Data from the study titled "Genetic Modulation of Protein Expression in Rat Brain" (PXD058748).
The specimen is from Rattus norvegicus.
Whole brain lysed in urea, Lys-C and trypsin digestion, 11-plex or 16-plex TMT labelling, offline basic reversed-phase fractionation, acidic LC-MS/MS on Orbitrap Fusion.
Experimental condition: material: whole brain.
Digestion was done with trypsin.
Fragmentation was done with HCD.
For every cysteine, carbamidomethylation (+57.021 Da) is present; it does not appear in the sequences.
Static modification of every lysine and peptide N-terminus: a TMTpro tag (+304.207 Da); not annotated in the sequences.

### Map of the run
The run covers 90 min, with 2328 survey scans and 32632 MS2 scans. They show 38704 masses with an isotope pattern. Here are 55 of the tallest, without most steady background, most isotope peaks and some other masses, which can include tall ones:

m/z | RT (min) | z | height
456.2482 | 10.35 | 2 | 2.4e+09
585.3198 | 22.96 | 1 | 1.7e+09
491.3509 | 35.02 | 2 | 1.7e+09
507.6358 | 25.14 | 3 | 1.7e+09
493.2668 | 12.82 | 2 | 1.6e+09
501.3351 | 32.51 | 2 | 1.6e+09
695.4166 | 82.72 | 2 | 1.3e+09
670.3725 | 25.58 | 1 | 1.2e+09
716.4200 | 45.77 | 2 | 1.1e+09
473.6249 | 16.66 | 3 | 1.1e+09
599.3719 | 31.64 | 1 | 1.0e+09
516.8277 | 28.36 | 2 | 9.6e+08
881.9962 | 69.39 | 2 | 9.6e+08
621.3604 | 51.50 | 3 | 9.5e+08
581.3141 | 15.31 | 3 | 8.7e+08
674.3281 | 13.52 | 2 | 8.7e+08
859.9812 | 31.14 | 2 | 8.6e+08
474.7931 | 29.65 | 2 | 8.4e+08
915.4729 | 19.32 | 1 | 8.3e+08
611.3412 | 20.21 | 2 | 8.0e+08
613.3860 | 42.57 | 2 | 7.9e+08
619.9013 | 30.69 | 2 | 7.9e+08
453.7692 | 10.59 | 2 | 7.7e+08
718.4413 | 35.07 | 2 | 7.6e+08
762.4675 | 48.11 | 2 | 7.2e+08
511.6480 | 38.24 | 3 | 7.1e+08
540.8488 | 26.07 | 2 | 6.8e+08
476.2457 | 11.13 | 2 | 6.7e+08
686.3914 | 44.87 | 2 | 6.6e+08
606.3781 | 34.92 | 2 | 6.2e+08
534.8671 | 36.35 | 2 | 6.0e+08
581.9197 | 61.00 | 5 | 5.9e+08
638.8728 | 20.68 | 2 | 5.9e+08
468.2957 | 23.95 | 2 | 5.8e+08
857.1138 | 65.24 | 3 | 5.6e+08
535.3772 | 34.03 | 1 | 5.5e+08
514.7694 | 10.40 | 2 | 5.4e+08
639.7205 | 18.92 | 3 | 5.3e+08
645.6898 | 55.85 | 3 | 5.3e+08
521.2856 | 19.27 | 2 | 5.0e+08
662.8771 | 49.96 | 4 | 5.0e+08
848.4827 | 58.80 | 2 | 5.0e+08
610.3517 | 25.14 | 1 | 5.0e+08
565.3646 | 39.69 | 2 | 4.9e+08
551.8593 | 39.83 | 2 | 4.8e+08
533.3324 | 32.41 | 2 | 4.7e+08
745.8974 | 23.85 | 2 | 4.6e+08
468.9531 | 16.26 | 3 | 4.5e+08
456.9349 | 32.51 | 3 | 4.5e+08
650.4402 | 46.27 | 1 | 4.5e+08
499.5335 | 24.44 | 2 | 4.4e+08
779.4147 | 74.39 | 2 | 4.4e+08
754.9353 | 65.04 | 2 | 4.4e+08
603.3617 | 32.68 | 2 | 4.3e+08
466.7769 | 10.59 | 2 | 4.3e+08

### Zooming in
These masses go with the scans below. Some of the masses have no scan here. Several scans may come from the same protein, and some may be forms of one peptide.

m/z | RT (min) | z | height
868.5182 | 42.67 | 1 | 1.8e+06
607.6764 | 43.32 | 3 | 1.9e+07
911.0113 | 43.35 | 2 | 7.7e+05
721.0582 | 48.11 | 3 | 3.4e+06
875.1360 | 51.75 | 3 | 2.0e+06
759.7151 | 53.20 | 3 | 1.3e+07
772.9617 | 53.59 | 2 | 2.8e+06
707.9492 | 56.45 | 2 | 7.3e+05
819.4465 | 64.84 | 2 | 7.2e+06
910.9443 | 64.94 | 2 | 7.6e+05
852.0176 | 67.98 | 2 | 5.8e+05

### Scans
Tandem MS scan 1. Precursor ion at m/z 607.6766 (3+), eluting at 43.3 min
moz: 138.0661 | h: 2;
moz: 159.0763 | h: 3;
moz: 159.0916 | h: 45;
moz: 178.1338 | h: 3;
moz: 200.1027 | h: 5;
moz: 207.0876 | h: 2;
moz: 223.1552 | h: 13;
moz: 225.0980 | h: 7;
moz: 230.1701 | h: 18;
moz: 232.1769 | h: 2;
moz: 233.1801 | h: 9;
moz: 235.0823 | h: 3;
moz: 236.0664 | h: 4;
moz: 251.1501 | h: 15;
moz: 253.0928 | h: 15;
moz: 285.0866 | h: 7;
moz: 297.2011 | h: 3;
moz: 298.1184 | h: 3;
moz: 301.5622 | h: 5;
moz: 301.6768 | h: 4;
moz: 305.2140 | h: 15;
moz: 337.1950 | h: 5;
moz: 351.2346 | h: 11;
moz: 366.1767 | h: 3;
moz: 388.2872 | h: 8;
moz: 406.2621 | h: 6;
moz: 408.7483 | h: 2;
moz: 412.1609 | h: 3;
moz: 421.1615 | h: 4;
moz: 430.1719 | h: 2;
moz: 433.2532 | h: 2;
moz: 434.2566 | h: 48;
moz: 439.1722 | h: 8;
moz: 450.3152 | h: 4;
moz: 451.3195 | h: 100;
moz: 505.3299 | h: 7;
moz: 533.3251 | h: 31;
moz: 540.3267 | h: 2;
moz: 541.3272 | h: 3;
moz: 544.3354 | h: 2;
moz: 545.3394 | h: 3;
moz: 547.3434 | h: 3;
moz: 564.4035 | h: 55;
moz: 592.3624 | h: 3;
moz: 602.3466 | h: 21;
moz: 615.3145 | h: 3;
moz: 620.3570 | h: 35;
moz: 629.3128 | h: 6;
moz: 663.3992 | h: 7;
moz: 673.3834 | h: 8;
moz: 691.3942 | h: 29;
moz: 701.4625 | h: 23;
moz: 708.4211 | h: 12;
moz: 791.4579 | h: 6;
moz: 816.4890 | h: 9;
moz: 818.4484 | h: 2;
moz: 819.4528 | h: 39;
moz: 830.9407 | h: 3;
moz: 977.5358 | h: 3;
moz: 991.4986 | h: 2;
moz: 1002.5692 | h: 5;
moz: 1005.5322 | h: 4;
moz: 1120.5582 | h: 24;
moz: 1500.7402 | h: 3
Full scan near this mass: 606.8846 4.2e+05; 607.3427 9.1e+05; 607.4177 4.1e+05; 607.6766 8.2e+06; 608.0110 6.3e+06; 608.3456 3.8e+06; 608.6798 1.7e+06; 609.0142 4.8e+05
Suggested sequence: EVSAQWDHLK
Est. probability: 99%
Protein: Spectrin beta chain (LOC314251, A6HCB4)
Annotated peaks: [(451.3195, "y1"), (564.4035, "y2"), (434.2566, "b1"), (159.0916, "imm. W"), (819.4528, "b5"), (620.3570, "b3"), (533.3251, "b2"), (691.3942, "b4"), (1120.5582, "b7"), (701.4625, "y3"), (602.3466, "b3-H2O"), (305.2140, "intact tag"), (251.1501, "internal HL"), (253.0928, "internal DH"), (223.1552, "internal HL-CO"), (351.2346, "y3++"), (816.4890, "y4"), (673.3834, "b4-H2O"), (439.1722, "internal WDH"), (663.3992, "a4"), (225.0980, "internal DH-CO"), (505.3299, "a2"), (406.2621, "a1"), (791.4579, "a5"), (629.3128, "b8++"), (1002.5692, "y5"), (200.1027, "internal AQ"), (1005.5322, "b6"), (159.0763, "internal SA"), (366.1767, "internal DHL"), (977.5358, "a6"), (592.3624, "a3"), (408.7483, "y4++"), (430.1719, "internal QWD")]

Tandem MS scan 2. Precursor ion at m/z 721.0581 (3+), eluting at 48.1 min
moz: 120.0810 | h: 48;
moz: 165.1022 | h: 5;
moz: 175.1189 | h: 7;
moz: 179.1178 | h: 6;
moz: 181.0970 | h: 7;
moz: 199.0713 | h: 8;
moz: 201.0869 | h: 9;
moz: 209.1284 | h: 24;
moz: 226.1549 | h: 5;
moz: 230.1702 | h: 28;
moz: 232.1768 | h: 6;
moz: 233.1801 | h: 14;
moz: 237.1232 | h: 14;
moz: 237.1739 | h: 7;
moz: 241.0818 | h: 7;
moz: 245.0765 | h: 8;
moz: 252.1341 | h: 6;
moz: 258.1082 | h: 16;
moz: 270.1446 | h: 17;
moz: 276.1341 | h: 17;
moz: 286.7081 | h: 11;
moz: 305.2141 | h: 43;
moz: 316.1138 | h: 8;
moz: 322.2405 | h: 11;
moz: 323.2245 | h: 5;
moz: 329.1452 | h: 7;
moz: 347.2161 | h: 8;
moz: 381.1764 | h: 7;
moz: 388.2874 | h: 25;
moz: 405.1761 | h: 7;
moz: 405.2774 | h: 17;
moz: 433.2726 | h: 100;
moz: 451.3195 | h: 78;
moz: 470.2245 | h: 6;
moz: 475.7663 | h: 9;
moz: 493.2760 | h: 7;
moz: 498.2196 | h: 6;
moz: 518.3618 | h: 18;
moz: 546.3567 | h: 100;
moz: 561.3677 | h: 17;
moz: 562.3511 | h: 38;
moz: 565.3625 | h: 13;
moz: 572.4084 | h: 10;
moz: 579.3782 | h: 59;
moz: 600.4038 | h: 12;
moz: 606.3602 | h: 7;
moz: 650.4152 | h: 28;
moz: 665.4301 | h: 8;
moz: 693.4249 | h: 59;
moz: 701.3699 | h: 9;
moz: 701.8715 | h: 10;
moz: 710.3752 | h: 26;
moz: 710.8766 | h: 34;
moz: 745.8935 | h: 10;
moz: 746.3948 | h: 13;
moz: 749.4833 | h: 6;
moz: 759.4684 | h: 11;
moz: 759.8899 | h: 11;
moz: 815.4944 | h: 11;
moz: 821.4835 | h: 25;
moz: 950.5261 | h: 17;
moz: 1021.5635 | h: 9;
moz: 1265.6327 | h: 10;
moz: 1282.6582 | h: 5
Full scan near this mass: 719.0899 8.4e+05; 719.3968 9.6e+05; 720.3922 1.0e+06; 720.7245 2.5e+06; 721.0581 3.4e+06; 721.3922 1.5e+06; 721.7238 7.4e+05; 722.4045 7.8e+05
Suggested sequence: QIFQEAEDM(+15.99)VAQK
Est. probability: 90%
Protein: Spectrin beta chain (LOC314251, A6HCB4)
Annotated peaks: [(433.2726, "b1"), (546.3567, "b2"), (451.3195, "y1"), (579.3782, "y2"), (693.4249, "b3"), (120.0810, "imm. F"), (305.2141, "intact tag"), (562.3511, "y2-NH3"), (650.4152, "y3"), (821.4835, "b4"), (518.3618, "a2"), (950.5261, "b5"), (276.1341, "internal FQ"), (561.3677, "y2-H2O"), (405.2774, "a1"), (258.1082, "internal QE"), (1265.6327, "b8"), (201.0869, "internal EA"), (1021.5635, "b6"), (316.1138, "internal AED"), (245.0765, "internal ED"), (665.4301, "a3"), (405.1761, "internal FQE"), (329.1452, "internal QEA"), (749.4833, "y4")]

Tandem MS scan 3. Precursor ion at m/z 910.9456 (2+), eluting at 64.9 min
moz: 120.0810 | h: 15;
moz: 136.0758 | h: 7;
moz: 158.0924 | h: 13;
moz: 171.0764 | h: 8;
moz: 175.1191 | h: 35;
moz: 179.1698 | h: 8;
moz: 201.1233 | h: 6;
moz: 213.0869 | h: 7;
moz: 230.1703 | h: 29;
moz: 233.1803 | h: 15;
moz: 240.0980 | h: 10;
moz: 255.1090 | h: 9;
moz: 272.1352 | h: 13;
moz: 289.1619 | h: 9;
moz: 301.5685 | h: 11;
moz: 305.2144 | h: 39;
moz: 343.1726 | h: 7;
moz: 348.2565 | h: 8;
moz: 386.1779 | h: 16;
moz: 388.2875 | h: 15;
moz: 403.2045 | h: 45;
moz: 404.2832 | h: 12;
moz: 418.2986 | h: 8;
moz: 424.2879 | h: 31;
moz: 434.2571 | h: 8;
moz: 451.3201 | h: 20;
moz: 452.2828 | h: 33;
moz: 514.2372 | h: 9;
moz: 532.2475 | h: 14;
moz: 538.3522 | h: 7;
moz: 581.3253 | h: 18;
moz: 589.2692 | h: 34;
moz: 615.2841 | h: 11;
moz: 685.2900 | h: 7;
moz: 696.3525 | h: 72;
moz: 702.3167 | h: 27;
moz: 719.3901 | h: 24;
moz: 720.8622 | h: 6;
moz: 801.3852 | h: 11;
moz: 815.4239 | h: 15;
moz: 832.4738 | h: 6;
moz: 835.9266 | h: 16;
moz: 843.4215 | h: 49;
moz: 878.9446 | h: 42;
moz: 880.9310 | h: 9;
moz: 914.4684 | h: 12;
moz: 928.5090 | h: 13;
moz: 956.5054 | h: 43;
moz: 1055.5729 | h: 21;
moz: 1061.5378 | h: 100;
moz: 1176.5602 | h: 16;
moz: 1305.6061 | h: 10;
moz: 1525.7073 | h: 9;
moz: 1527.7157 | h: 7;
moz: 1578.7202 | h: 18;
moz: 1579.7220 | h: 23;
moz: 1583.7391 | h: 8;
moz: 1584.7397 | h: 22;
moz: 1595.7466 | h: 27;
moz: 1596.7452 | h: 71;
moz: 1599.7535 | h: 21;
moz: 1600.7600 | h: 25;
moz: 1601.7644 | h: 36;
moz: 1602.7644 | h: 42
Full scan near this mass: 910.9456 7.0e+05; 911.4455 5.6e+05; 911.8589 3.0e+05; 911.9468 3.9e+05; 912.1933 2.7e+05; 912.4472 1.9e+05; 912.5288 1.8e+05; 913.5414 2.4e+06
Suggested sequence: FEDFLVSM(+15.99)ENNR
Est. probability: 99%
Protein: Spectrin beta chain (LOC314251, A6HCB4)
Annotated peaks: [(1061.5378, "y9-CH4SO"), (696.3525, "b3"), (843.4215, "b4"), (403.2045, "y3"), (956.5054, "b5"), (878.9446, "p-CH4SO++"), (305.2144, "intact tag"), (175.1191, "y1"), (452.2828, "b1"), (424.2879, "a1"), (702.3167, "y6-CH4SO"), (1055.5729, "b6"), (581.3253, "b2"), (386.1779, "y3-NH3"), (1176.5602, "y10-CH4SO"), (120.0810, "imm. F"), (815.4239, "a4"), (532.2475, "y4"), (158.0924, "y1-NH3"), (928.5090, "a5"), (272.1352, "y2-NH3"), (914.4684, "y8-CH4SO"), (615.2841, "y5-CH4SO"), (801.3852, "y7-CH4SO"), (1305.6061, "y11-CH4SO"), (289.1619, "y2"), (514.2372, "y4-H2O")]

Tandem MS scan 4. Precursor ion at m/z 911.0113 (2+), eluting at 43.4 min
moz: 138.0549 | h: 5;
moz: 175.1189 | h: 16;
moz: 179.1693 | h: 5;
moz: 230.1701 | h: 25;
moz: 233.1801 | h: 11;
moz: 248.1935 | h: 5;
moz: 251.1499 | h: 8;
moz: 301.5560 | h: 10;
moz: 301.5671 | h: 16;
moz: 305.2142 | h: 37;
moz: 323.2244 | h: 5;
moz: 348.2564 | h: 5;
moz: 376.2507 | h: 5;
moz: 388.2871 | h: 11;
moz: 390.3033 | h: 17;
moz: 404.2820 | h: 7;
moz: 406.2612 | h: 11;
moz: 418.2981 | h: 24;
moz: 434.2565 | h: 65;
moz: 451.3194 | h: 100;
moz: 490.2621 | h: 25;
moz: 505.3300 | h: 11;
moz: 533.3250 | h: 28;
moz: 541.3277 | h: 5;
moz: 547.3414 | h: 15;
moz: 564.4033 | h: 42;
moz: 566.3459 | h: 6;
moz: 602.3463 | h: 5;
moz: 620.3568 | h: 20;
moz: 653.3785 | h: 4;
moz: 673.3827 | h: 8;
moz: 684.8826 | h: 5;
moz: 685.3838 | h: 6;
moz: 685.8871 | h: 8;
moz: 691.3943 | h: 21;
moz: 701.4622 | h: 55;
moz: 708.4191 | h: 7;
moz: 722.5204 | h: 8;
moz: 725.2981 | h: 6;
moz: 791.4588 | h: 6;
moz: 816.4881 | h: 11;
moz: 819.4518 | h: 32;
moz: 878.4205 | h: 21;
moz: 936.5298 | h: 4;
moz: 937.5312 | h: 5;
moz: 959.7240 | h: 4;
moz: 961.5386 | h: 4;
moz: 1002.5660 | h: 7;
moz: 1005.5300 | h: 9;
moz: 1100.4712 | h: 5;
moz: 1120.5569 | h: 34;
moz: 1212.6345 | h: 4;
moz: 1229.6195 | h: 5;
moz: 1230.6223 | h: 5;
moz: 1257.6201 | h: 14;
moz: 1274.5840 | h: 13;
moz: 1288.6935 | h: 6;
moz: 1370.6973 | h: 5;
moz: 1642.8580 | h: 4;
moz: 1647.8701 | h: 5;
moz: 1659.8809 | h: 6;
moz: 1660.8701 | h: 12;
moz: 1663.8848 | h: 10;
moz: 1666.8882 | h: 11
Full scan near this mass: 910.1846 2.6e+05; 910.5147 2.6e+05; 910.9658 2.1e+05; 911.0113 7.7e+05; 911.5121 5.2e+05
The same neutral mass as scan 1, in a different charge state and at about the same time. The peaks in common include that scan's b5, b6, b7, y1, y2, y3, y4 and y5.
Suggested sequence: EVSAQWDHLK
Est. probability: 99%
Protein: Spectrin beta chain (LOC314251, A6HCB4)
Annotated peaks: [(451.3194, "y1"), (434.2565, "b1"), (701.4622, "y3"), (564.4033, "y2"), (305.2142, "intact tag"), (1120.5569, "b7"), (819.4518, "b5"), (533.3250, "b2"), (691.3943, "b4"), (620.3568, "b3"), (1257.6201, "b8"), (505.3300, "a2"), (406.2612, "a1"), (816.4881, "y4"), (1005.5300, "b6"), (251.1499, "internal HL"), (673.3827, "b4-H2O"), (685.8871, "y9-H2O++ M+1"), (1002.5660, "y5"), (685.3838, "y9-H2O++"), (791.4588, "a5"), (1288.6935, "y8"), (602.3463, "b3-H2O"), (1230.6223, "a8 M+1"), (1229.6195, "a8"), (1370.6973, "b9")]

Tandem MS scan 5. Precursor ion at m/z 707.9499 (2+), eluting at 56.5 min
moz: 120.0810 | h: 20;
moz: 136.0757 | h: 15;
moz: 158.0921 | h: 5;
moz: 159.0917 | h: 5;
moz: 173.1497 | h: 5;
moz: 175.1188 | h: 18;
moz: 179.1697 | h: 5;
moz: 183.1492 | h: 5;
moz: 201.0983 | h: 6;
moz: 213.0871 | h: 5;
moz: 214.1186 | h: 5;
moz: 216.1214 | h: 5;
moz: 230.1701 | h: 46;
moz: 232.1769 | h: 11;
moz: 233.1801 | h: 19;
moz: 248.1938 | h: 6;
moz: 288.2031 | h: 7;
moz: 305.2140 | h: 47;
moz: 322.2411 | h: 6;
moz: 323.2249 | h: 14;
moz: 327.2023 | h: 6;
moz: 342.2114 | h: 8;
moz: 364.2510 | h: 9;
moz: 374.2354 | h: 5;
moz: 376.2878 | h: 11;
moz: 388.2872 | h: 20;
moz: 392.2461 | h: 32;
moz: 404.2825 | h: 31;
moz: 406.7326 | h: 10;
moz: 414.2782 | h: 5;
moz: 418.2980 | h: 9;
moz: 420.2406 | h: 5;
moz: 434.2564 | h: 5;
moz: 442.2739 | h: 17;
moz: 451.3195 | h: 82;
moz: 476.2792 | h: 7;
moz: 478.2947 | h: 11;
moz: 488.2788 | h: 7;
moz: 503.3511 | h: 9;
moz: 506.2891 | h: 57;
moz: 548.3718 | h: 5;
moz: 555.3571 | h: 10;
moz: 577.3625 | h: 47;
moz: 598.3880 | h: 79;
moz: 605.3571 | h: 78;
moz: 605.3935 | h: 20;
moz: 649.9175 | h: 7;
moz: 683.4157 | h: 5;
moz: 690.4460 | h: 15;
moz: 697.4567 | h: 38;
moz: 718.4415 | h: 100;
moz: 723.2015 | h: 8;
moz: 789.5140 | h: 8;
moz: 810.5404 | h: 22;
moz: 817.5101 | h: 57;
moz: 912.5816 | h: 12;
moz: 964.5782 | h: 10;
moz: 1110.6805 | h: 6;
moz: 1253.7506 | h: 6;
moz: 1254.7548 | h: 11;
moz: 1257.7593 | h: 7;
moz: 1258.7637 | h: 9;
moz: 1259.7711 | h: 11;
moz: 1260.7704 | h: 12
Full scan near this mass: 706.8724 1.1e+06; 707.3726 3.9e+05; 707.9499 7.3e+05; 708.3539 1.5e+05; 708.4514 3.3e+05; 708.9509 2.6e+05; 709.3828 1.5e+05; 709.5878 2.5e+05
Suggested sequence: SNVLVFK
Est. probability: 99%
Protein: Heat shock 70 kDa protein 14 (Hspa14, Q6AYB4)
Annotated peaks: [(718.4415, "b4"), (451.3195, "y1"), (598.3880, "y2"), (605.3571, "b3"), (506.2891, "b2"), (817.5101, "b5"), (305.2140, "intact tag"), (577.3625, "a3"), (697.4567, "y3"), (392.2461, "b1"), (810.5404, "y4"), (120.0810, "imm. F"), (690.4460, "a4"), (478.2947, "a2"), (964.5782, "b6"), (364.2510, "a1"), (789.5140, "a5"), (488.2788, "b2-H2O"), (327.2023, "internal NVL"), (214.1186, "internal NV")]

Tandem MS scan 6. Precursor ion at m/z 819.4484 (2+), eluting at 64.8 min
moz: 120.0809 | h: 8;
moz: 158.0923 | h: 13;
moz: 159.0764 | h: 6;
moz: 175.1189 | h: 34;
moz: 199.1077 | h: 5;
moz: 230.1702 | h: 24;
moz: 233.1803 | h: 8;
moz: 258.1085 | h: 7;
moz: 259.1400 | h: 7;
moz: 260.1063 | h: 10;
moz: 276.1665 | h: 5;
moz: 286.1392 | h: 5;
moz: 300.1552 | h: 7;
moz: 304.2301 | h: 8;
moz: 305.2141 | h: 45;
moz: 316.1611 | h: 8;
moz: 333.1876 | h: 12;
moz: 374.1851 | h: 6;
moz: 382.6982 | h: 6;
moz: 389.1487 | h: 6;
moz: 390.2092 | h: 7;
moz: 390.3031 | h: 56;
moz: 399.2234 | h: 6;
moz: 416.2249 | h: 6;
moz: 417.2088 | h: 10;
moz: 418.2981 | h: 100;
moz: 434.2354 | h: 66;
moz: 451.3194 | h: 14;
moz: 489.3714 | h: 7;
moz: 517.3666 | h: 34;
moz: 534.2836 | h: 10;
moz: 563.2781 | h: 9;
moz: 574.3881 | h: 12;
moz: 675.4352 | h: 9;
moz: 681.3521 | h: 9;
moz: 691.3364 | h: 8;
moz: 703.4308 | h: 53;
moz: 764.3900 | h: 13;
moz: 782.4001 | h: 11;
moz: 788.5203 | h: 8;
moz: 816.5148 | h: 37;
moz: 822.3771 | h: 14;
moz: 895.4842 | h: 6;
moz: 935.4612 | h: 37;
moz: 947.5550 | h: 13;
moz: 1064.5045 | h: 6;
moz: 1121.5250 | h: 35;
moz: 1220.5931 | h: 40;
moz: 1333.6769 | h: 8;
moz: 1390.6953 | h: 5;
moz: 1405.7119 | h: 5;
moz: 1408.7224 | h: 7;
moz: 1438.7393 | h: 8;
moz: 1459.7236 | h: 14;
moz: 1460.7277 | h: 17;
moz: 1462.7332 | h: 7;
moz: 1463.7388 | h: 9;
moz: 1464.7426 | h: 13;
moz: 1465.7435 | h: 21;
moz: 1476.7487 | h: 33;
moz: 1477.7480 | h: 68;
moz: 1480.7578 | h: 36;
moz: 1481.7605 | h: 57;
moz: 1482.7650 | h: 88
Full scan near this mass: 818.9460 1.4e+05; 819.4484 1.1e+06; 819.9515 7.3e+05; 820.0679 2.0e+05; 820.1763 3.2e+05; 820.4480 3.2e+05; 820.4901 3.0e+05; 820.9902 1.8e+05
Suggested sequence: LVGEIMQETGTR
Est. probability: 99%
Protein: Vigilin (Hdlbp, Q9Z1A6)
Annotated peaks: [(418.2981, "b1"), (434.2354, "y4"), (390.3031, "a1"), (703.4308, "b4"), (305.2141, "intact tag"), (1220.5931, "y11"), (935.4612, "y8"), (816.5148, "b5"), (1121.5250, "y10"), (175.1189, "y1"), (517.3666, "b2"), (822.3771, "y7"), (947.5550, "b6"), (158.0923, "y1-NH3"), (333.1876, "y3"), (574.3881, "b3"), (417.2088, "y4-NH3"), (260.1063, "internal MQ"), (563.2781, "y5"), (675.4352, "a4"), (316.1611, "y3-NH3"), (691.3364, "y6"), (788.5203, "a5"), (259.1400, "y2-NH3"), (300.1552, "internal GEI"), (258.1085, "internal QE"), (489.3714, "a2"), (389.1487, "internal MQE"), (399.2234, "internal VGEI"), (159.0764, "internal TG"), (416.2249, "y4-H2O"), (1064.5045, "y9"), (286.1392, "internal VGE"), (276.1665, "y2")]

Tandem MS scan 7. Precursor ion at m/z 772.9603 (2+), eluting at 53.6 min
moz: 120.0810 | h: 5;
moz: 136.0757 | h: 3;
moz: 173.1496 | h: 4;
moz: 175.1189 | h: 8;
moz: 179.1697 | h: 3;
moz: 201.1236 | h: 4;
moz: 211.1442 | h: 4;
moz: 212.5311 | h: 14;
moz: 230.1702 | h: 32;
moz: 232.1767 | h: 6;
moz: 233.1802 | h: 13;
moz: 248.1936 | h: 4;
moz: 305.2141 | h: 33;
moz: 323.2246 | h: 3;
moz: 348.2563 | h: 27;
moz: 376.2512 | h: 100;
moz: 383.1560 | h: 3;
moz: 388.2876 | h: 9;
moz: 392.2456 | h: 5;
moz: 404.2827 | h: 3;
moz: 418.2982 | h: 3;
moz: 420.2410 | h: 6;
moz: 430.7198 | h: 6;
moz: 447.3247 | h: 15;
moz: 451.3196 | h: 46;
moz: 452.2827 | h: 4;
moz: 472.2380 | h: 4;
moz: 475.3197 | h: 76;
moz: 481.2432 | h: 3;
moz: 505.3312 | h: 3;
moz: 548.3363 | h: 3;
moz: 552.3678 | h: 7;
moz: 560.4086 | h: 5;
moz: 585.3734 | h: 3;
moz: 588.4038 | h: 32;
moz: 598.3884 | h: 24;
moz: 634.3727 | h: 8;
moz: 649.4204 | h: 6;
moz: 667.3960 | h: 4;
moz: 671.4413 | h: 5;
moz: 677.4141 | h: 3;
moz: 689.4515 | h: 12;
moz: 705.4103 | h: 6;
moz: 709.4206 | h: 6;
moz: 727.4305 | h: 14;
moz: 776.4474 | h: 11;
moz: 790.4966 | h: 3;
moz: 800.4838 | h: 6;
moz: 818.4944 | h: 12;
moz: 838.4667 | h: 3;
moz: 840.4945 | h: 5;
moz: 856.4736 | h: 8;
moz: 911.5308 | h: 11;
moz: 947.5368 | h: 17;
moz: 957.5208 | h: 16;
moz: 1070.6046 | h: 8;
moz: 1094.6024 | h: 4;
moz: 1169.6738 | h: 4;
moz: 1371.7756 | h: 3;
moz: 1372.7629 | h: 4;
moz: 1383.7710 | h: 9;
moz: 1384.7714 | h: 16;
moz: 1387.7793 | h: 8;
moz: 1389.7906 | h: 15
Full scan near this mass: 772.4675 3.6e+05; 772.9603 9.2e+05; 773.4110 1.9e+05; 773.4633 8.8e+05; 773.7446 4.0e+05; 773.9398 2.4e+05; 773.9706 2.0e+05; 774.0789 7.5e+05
Suggested sequence: AVITEEFK
Est. probability: 99%
Protein: Far upstream element binding protein 3 (Fubp3, G3V829)
Annotated peaks: [(376.2512, "b1"), (475.3197, "b2"), (451.3196, "y1"), (305.2141, "intact tag"), (588.4038, "b3"), (348.2563, "a1"), (598.3884, "y2"), (947.5368, "b6"), (957.5208, "y5"), (447.3247, "a2"), (727.4305, "y3"), (689.4515, "b4"), (818.4944, "b5"), (856.4736, "y4"), (1070.6046, "y6"), (800.4838, "b5-H2O"), (709.4206, "y3-H2O"), (560.4086, "a3"), (120.0810, "imm. F"), (671.4413, "b4-H2O"), (1094.6024, "b7"), (1169.6738, "y7"), (838.4667, "y4-H2O"), (790.4966, "a5")]

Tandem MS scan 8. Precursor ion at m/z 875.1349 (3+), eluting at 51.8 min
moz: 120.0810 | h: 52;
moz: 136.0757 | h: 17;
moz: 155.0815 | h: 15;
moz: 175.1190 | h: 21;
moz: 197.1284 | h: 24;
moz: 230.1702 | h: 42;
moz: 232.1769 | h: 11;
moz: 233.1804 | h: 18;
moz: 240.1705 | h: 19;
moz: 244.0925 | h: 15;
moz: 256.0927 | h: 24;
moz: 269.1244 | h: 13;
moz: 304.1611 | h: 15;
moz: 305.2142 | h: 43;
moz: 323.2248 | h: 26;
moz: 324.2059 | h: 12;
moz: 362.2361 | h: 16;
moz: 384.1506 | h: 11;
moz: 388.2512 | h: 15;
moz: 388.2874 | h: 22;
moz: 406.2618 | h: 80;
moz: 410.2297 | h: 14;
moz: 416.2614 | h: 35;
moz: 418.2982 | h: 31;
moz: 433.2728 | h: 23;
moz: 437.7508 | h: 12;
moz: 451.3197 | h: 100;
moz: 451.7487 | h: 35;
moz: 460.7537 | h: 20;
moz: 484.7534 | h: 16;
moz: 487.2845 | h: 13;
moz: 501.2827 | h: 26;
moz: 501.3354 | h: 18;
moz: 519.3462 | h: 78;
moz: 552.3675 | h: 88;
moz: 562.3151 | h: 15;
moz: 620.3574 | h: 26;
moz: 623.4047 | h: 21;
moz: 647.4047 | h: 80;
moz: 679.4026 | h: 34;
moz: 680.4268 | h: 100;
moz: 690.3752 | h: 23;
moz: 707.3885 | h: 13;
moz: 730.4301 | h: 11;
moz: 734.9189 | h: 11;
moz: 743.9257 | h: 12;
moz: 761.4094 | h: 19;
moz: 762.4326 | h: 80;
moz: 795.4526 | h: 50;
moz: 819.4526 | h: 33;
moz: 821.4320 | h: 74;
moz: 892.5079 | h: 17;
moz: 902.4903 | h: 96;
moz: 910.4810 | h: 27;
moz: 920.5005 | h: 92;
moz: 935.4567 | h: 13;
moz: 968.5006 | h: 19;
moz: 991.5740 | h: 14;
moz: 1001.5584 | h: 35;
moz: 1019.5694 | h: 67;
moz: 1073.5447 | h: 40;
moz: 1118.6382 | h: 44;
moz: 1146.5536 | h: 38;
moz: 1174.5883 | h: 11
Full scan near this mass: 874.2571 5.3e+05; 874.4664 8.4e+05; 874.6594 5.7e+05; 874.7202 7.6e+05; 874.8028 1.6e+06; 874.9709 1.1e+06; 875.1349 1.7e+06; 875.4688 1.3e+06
Suggested sequence: TIQDGTVVLM(+15.99)ATYDDGATK
Est. probability: 99%
Protein: Protein FAM3C (Fam3c, Q810F4)
Annotated peaks: [(680.4268, "y4"), (451.3197, "y1"), (902.4903, "b6-H2O"), (920.5005, "b6"), (552.3675, "y2"), (647.4047, "b3"), (762.4326, "b4"), (406.2618, "b1"), (519.3462, "b2"), (1019.5694, "b7"), (795.4526, "y5"), (1118.6382, "b8"), (305.2142, "intact tag"), (1073.5447, "y7"), (1001.5584, "b7-H2O"), (819.4526, "b5"), (910.4810, "y6"), (623.4047, "y3"), (501.3354, "b2-H2O"), (136.0757, "imm. Y"), (892.5079, "a6"), (244.0925, "internal QD"), (991.5740, "a7"), (1174.5883, "y8")]

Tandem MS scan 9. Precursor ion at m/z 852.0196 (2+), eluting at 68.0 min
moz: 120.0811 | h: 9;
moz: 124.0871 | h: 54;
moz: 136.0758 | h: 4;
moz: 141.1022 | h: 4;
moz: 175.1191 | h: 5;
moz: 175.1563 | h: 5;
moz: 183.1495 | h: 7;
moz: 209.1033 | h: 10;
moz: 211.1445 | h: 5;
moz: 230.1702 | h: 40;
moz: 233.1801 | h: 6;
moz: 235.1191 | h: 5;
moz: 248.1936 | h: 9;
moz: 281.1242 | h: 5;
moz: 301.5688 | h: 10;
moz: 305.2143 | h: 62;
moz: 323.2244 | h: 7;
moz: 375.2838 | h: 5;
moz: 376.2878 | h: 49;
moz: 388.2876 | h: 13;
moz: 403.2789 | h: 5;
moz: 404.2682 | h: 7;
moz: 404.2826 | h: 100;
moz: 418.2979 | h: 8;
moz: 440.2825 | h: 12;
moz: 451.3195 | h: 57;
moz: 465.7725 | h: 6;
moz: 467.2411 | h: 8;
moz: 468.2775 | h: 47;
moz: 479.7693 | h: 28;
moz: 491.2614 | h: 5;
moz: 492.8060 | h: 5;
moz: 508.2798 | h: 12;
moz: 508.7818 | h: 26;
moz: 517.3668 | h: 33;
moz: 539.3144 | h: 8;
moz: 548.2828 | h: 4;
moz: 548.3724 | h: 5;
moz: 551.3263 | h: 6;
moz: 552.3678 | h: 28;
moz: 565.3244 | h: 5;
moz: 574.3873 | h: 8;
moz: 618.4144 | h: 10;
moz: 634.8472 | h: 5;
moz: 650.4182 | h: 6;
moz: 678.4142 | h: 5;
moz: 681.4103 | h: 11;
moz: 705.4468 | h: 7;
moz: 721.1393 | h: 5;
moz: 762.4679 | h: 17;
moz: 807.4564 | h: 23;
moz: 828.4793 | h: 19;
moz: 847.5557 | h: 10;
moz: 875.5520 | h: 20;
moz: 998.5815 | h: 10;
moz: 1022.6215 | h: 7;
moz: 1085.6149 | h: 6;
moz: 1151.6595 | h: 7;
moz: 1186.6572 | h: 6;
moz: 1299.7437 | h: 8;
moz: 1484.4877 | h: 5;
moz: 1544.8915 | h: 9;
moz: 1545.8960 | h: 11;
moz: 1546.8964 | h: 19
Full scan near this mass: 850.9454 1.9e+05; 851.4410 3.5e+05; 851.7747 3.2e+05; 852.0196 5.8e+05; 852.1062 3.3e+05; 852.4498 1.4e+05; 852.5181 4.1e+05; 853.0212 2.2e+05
Suggested sequence: VLTSGIFETK
Est. probability: 90%
Protein: Guanine nucleotide-binding protein G(s) subunit alpha isoforms XLas (Gnas, Q63803)
Annotated peaks: [(404.2826, "b1"), (305.2143, "intact tag"), (451.3195, "y1"), (376.2878, "a1"), (517.3668, "b2"), (552.3678, "y2"), (875.5520, "b6"), (828.4793, "y4"), (762.4679, "b5"), (681.4103, "y3"), (998.5815, "y6"), (847.5557, "a6"), (618.4144, "b3"), (120.0811, "imm. F"), (1299.7437, "y9"), (705.4468, "b4"), (1151.6595, "b8"), (1022.6215, "b7"), (1085.6149, "y7"), (1186.6572, "y8")]

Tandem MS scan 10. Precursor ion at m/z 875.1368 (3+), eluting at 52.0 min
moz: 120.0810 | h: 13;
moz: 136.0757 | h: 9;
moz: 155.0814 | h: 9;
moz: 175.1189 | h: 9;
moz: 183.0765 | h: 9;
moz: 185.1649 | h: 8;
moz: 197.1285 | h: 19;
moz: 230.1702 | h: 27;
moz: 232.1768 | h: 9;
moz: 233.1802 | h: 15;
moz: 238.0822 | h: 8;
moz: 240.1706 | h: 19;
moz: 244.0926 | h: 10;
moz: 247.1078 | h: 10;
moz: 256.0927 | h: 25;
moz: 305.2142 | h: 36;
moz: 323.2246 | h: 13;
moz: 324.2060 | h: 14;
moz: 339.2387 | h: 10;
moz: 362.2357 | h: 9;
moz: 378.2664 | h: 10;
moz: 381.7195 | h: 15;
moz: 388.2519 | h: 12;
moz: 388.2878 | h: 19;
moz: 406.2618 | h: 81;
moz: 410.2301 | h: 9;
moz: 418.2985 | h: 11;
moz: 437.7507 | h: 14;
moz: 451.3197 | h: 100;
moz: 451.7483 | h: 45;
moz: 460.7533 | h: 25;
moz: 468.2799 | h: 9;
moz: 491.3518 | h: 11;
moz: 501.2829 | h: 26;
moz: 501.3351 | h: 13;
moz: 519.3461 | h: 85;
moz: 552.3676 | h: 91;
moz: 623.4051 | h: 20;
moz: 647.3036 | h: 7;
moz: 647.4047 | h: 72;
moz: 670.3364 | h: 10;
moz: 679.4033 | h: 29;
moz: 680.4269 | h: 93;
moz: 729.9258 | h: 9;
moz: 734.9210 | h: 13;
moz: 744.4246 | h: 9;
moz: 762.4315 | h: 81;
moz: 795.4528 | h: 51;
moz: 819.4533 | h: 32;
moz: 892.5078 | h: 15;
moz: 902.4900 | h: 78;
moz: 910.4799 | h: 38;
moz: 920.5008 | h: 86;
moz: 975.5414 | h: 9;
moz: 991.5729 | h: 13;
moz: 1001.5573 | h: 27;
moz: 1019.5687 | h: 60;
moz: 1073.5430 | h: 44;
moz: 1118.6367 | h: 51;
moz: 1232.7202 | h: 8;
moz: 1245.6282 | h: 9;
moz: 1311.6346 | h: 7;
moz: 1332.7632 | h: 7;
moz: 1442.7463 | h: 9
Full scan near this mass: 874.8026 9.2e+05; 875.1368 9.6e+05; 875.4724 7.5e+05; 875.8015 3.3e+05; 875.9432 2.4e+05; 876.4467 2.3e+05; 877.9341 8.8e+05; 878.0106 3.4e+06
The same precursor as scan 8 and at about the same time. Recurring here: that scan's b8, y1, y2, y3, y4, y5, y6 and y7.
Suggested sequence: TIQDGTVVLM(+15.99)ATYDDGATK
Est. probability: 90%
Protein: Protein FAM3C (Fam3c, Q810F4)
Annotated peaks: [(451.3197, "y1"), (680.4269, "y4"), (552.3676, "y2"), (920.5008, "b6"), (519.3461, "b2"), (406.2618, "b1"), (762.4315, "b4"), (902.4900, "b6-H2O"), (647.4047, "b3"), (1019.5687, "b7"), (1118.6367, "b8"), (795.4528, "y5"), (1073.5430, "y7"), (910.4799, "y6"), (305.2142, "intact tag"), (819.4533, "b5"), (1001.5573, "b7-H2O"), (623.4051, "y3"), (892.5078, "a6"), (991.5729, "a7"), (501.3351, "b2-H2O"), (491.3518, "a2"), (244.0926, "internal QD"), (378.2664, "a1"), (1245.6282, "y9"), (136.0757, "imm. Y"), (744.4246, "b4-H2O")]

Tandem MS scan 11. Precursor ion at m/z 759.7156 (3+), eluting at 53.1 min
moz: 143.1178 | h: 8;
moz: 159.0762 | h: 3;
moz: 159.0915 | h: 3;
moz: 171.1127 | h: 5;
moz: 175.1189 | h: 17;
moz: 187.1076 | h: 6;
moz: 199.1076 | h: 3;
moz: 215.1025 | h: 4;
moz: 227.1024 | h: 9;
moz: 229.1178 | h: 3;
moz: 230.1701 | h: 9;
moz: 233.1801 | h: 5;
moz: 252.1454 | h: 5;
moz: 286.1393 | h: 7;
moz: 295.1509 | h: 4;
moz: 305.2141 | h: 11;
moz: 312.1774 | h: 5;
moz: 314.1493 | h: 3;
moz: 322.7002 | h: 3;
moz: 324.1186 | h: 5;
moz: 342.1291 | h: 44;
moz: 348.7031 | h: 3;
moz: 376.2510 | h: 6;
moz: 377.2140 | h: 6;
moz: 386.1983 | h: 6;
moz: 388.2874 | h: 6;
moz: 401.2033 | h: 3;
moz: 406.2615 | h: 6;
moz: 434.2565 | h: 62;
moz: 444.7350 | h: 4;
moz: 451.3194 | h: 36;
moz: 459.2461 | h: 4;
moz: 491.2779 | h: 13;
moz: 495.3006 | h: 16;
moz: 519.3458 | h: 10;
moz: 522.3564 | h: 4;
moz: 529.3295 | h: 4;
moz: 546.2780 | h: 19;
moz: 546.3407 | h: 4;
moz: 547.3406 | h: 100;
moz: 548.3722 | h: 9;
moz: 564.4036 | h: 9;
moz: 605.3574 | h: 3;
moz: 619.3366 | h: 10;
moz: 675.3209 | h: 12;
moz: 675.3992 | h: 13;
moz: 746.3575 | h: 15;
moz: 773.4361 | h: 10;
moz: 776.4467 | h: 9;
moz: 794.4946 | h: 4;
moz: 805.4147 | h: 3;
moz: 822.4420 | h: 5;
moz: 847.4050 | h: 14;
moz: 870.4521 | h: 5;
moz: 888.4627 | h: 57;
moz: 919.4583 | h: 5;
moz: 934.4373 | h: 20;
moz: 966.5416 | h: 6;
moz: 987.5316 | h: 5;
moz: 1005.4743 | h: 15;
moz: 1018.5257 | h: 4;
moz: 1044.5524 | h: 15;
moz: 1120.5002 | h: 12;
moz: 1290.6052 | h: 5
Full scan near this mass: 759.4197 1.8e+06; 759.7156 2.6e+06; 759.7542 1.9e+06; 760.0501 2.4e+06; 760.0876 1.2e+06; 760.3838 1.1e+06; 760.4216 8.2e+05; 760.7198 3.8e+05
Suggested sequence: ELPEDVGLDASTAESFHR
Est. probability: 99%
Protein: Spectrin beta chain (LOC314251, A6HCB4)
Annotated peaks: [(547.3406, "b2"), (434.2565, "b1"), (888.4627, "b5"), (342.1291, "internal PED"), (934.4373, "y8"), (546.2780, "y4"), (175.1189, "y1"), (1005.4743, "y9"), (1044.5524, "b7"), (746.3575, "y6"), (847.4050, "y7"), (1120.5002, "y10"), (675.3209, "y5"), (305.2141, "intact tag"), (773.4361, "b4"), (519.3458, "a2"), (227.1024, "internal PE"), (143.1178, "internal GL-CO"), (286.1393, "internal GLD"), (187.1076, "internal DV-CO"), (406.2615, "a1"), (171.1127, "internal GL"), (1290.6052, "y12"), (987.5316, "b6"), (312.1774, "y2"), (870.4521, "b5-H2O"), (324.1186, "internal PED-H2O"), (529.3295, "b2-H2O"), (295.1509, "y2-NH3"), (459.2461, "y3"), (215.1025, "internal DV"), (229.1178, "internal LD"), (159.0762, "internal AS"), (199.1076, "internal PE-CO")]

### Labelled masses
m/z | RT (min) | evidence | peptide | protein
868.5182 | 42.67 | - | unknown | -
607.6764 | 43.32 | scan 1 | EVSAQWDHLK | Spectrin beta chain (A6HCB4)
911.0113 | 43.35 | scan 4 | EVSAQWDHLK | Spectrin beta chain (A6HCB4)
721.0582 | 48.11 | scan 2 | QIFQEAEDM(+15.99)VAQK | Spectrin beta chain (A6HCB4)
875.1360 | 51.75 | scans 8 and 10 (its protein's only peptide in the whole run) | TIQDGTVVLM(+15.99)ATYDDGATK | Fam3c (rests on one peptide)
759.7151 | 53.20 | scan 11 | ELPEDVGLDASTAESFHR | Spectrin beta chain (A6HCB4)
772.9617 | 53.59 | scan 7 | AVITEEFK | Fubp3
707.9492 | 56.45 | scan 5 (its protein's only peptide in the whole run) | SNVLVFK | Hspa14 (rests on one peptide)
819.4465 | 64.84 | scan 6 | LVGEIMQETGTR | Hdlbp
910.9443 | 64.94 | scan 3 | FEDFLVSM(+15.99)ENNR | Spectrin beta chain (A6HCB4)
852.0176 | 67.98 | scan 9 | VLTSGIFETK | Gnas

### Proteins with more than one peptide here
- Scans 1, 2, 3, 4 and 11: 4 peptides of Spectrin beta chain (LOC314251, A6HCB4). These scans cover residues 695-707, 720-729, 1210-1221 and 1829-1846 of its 2347 residues.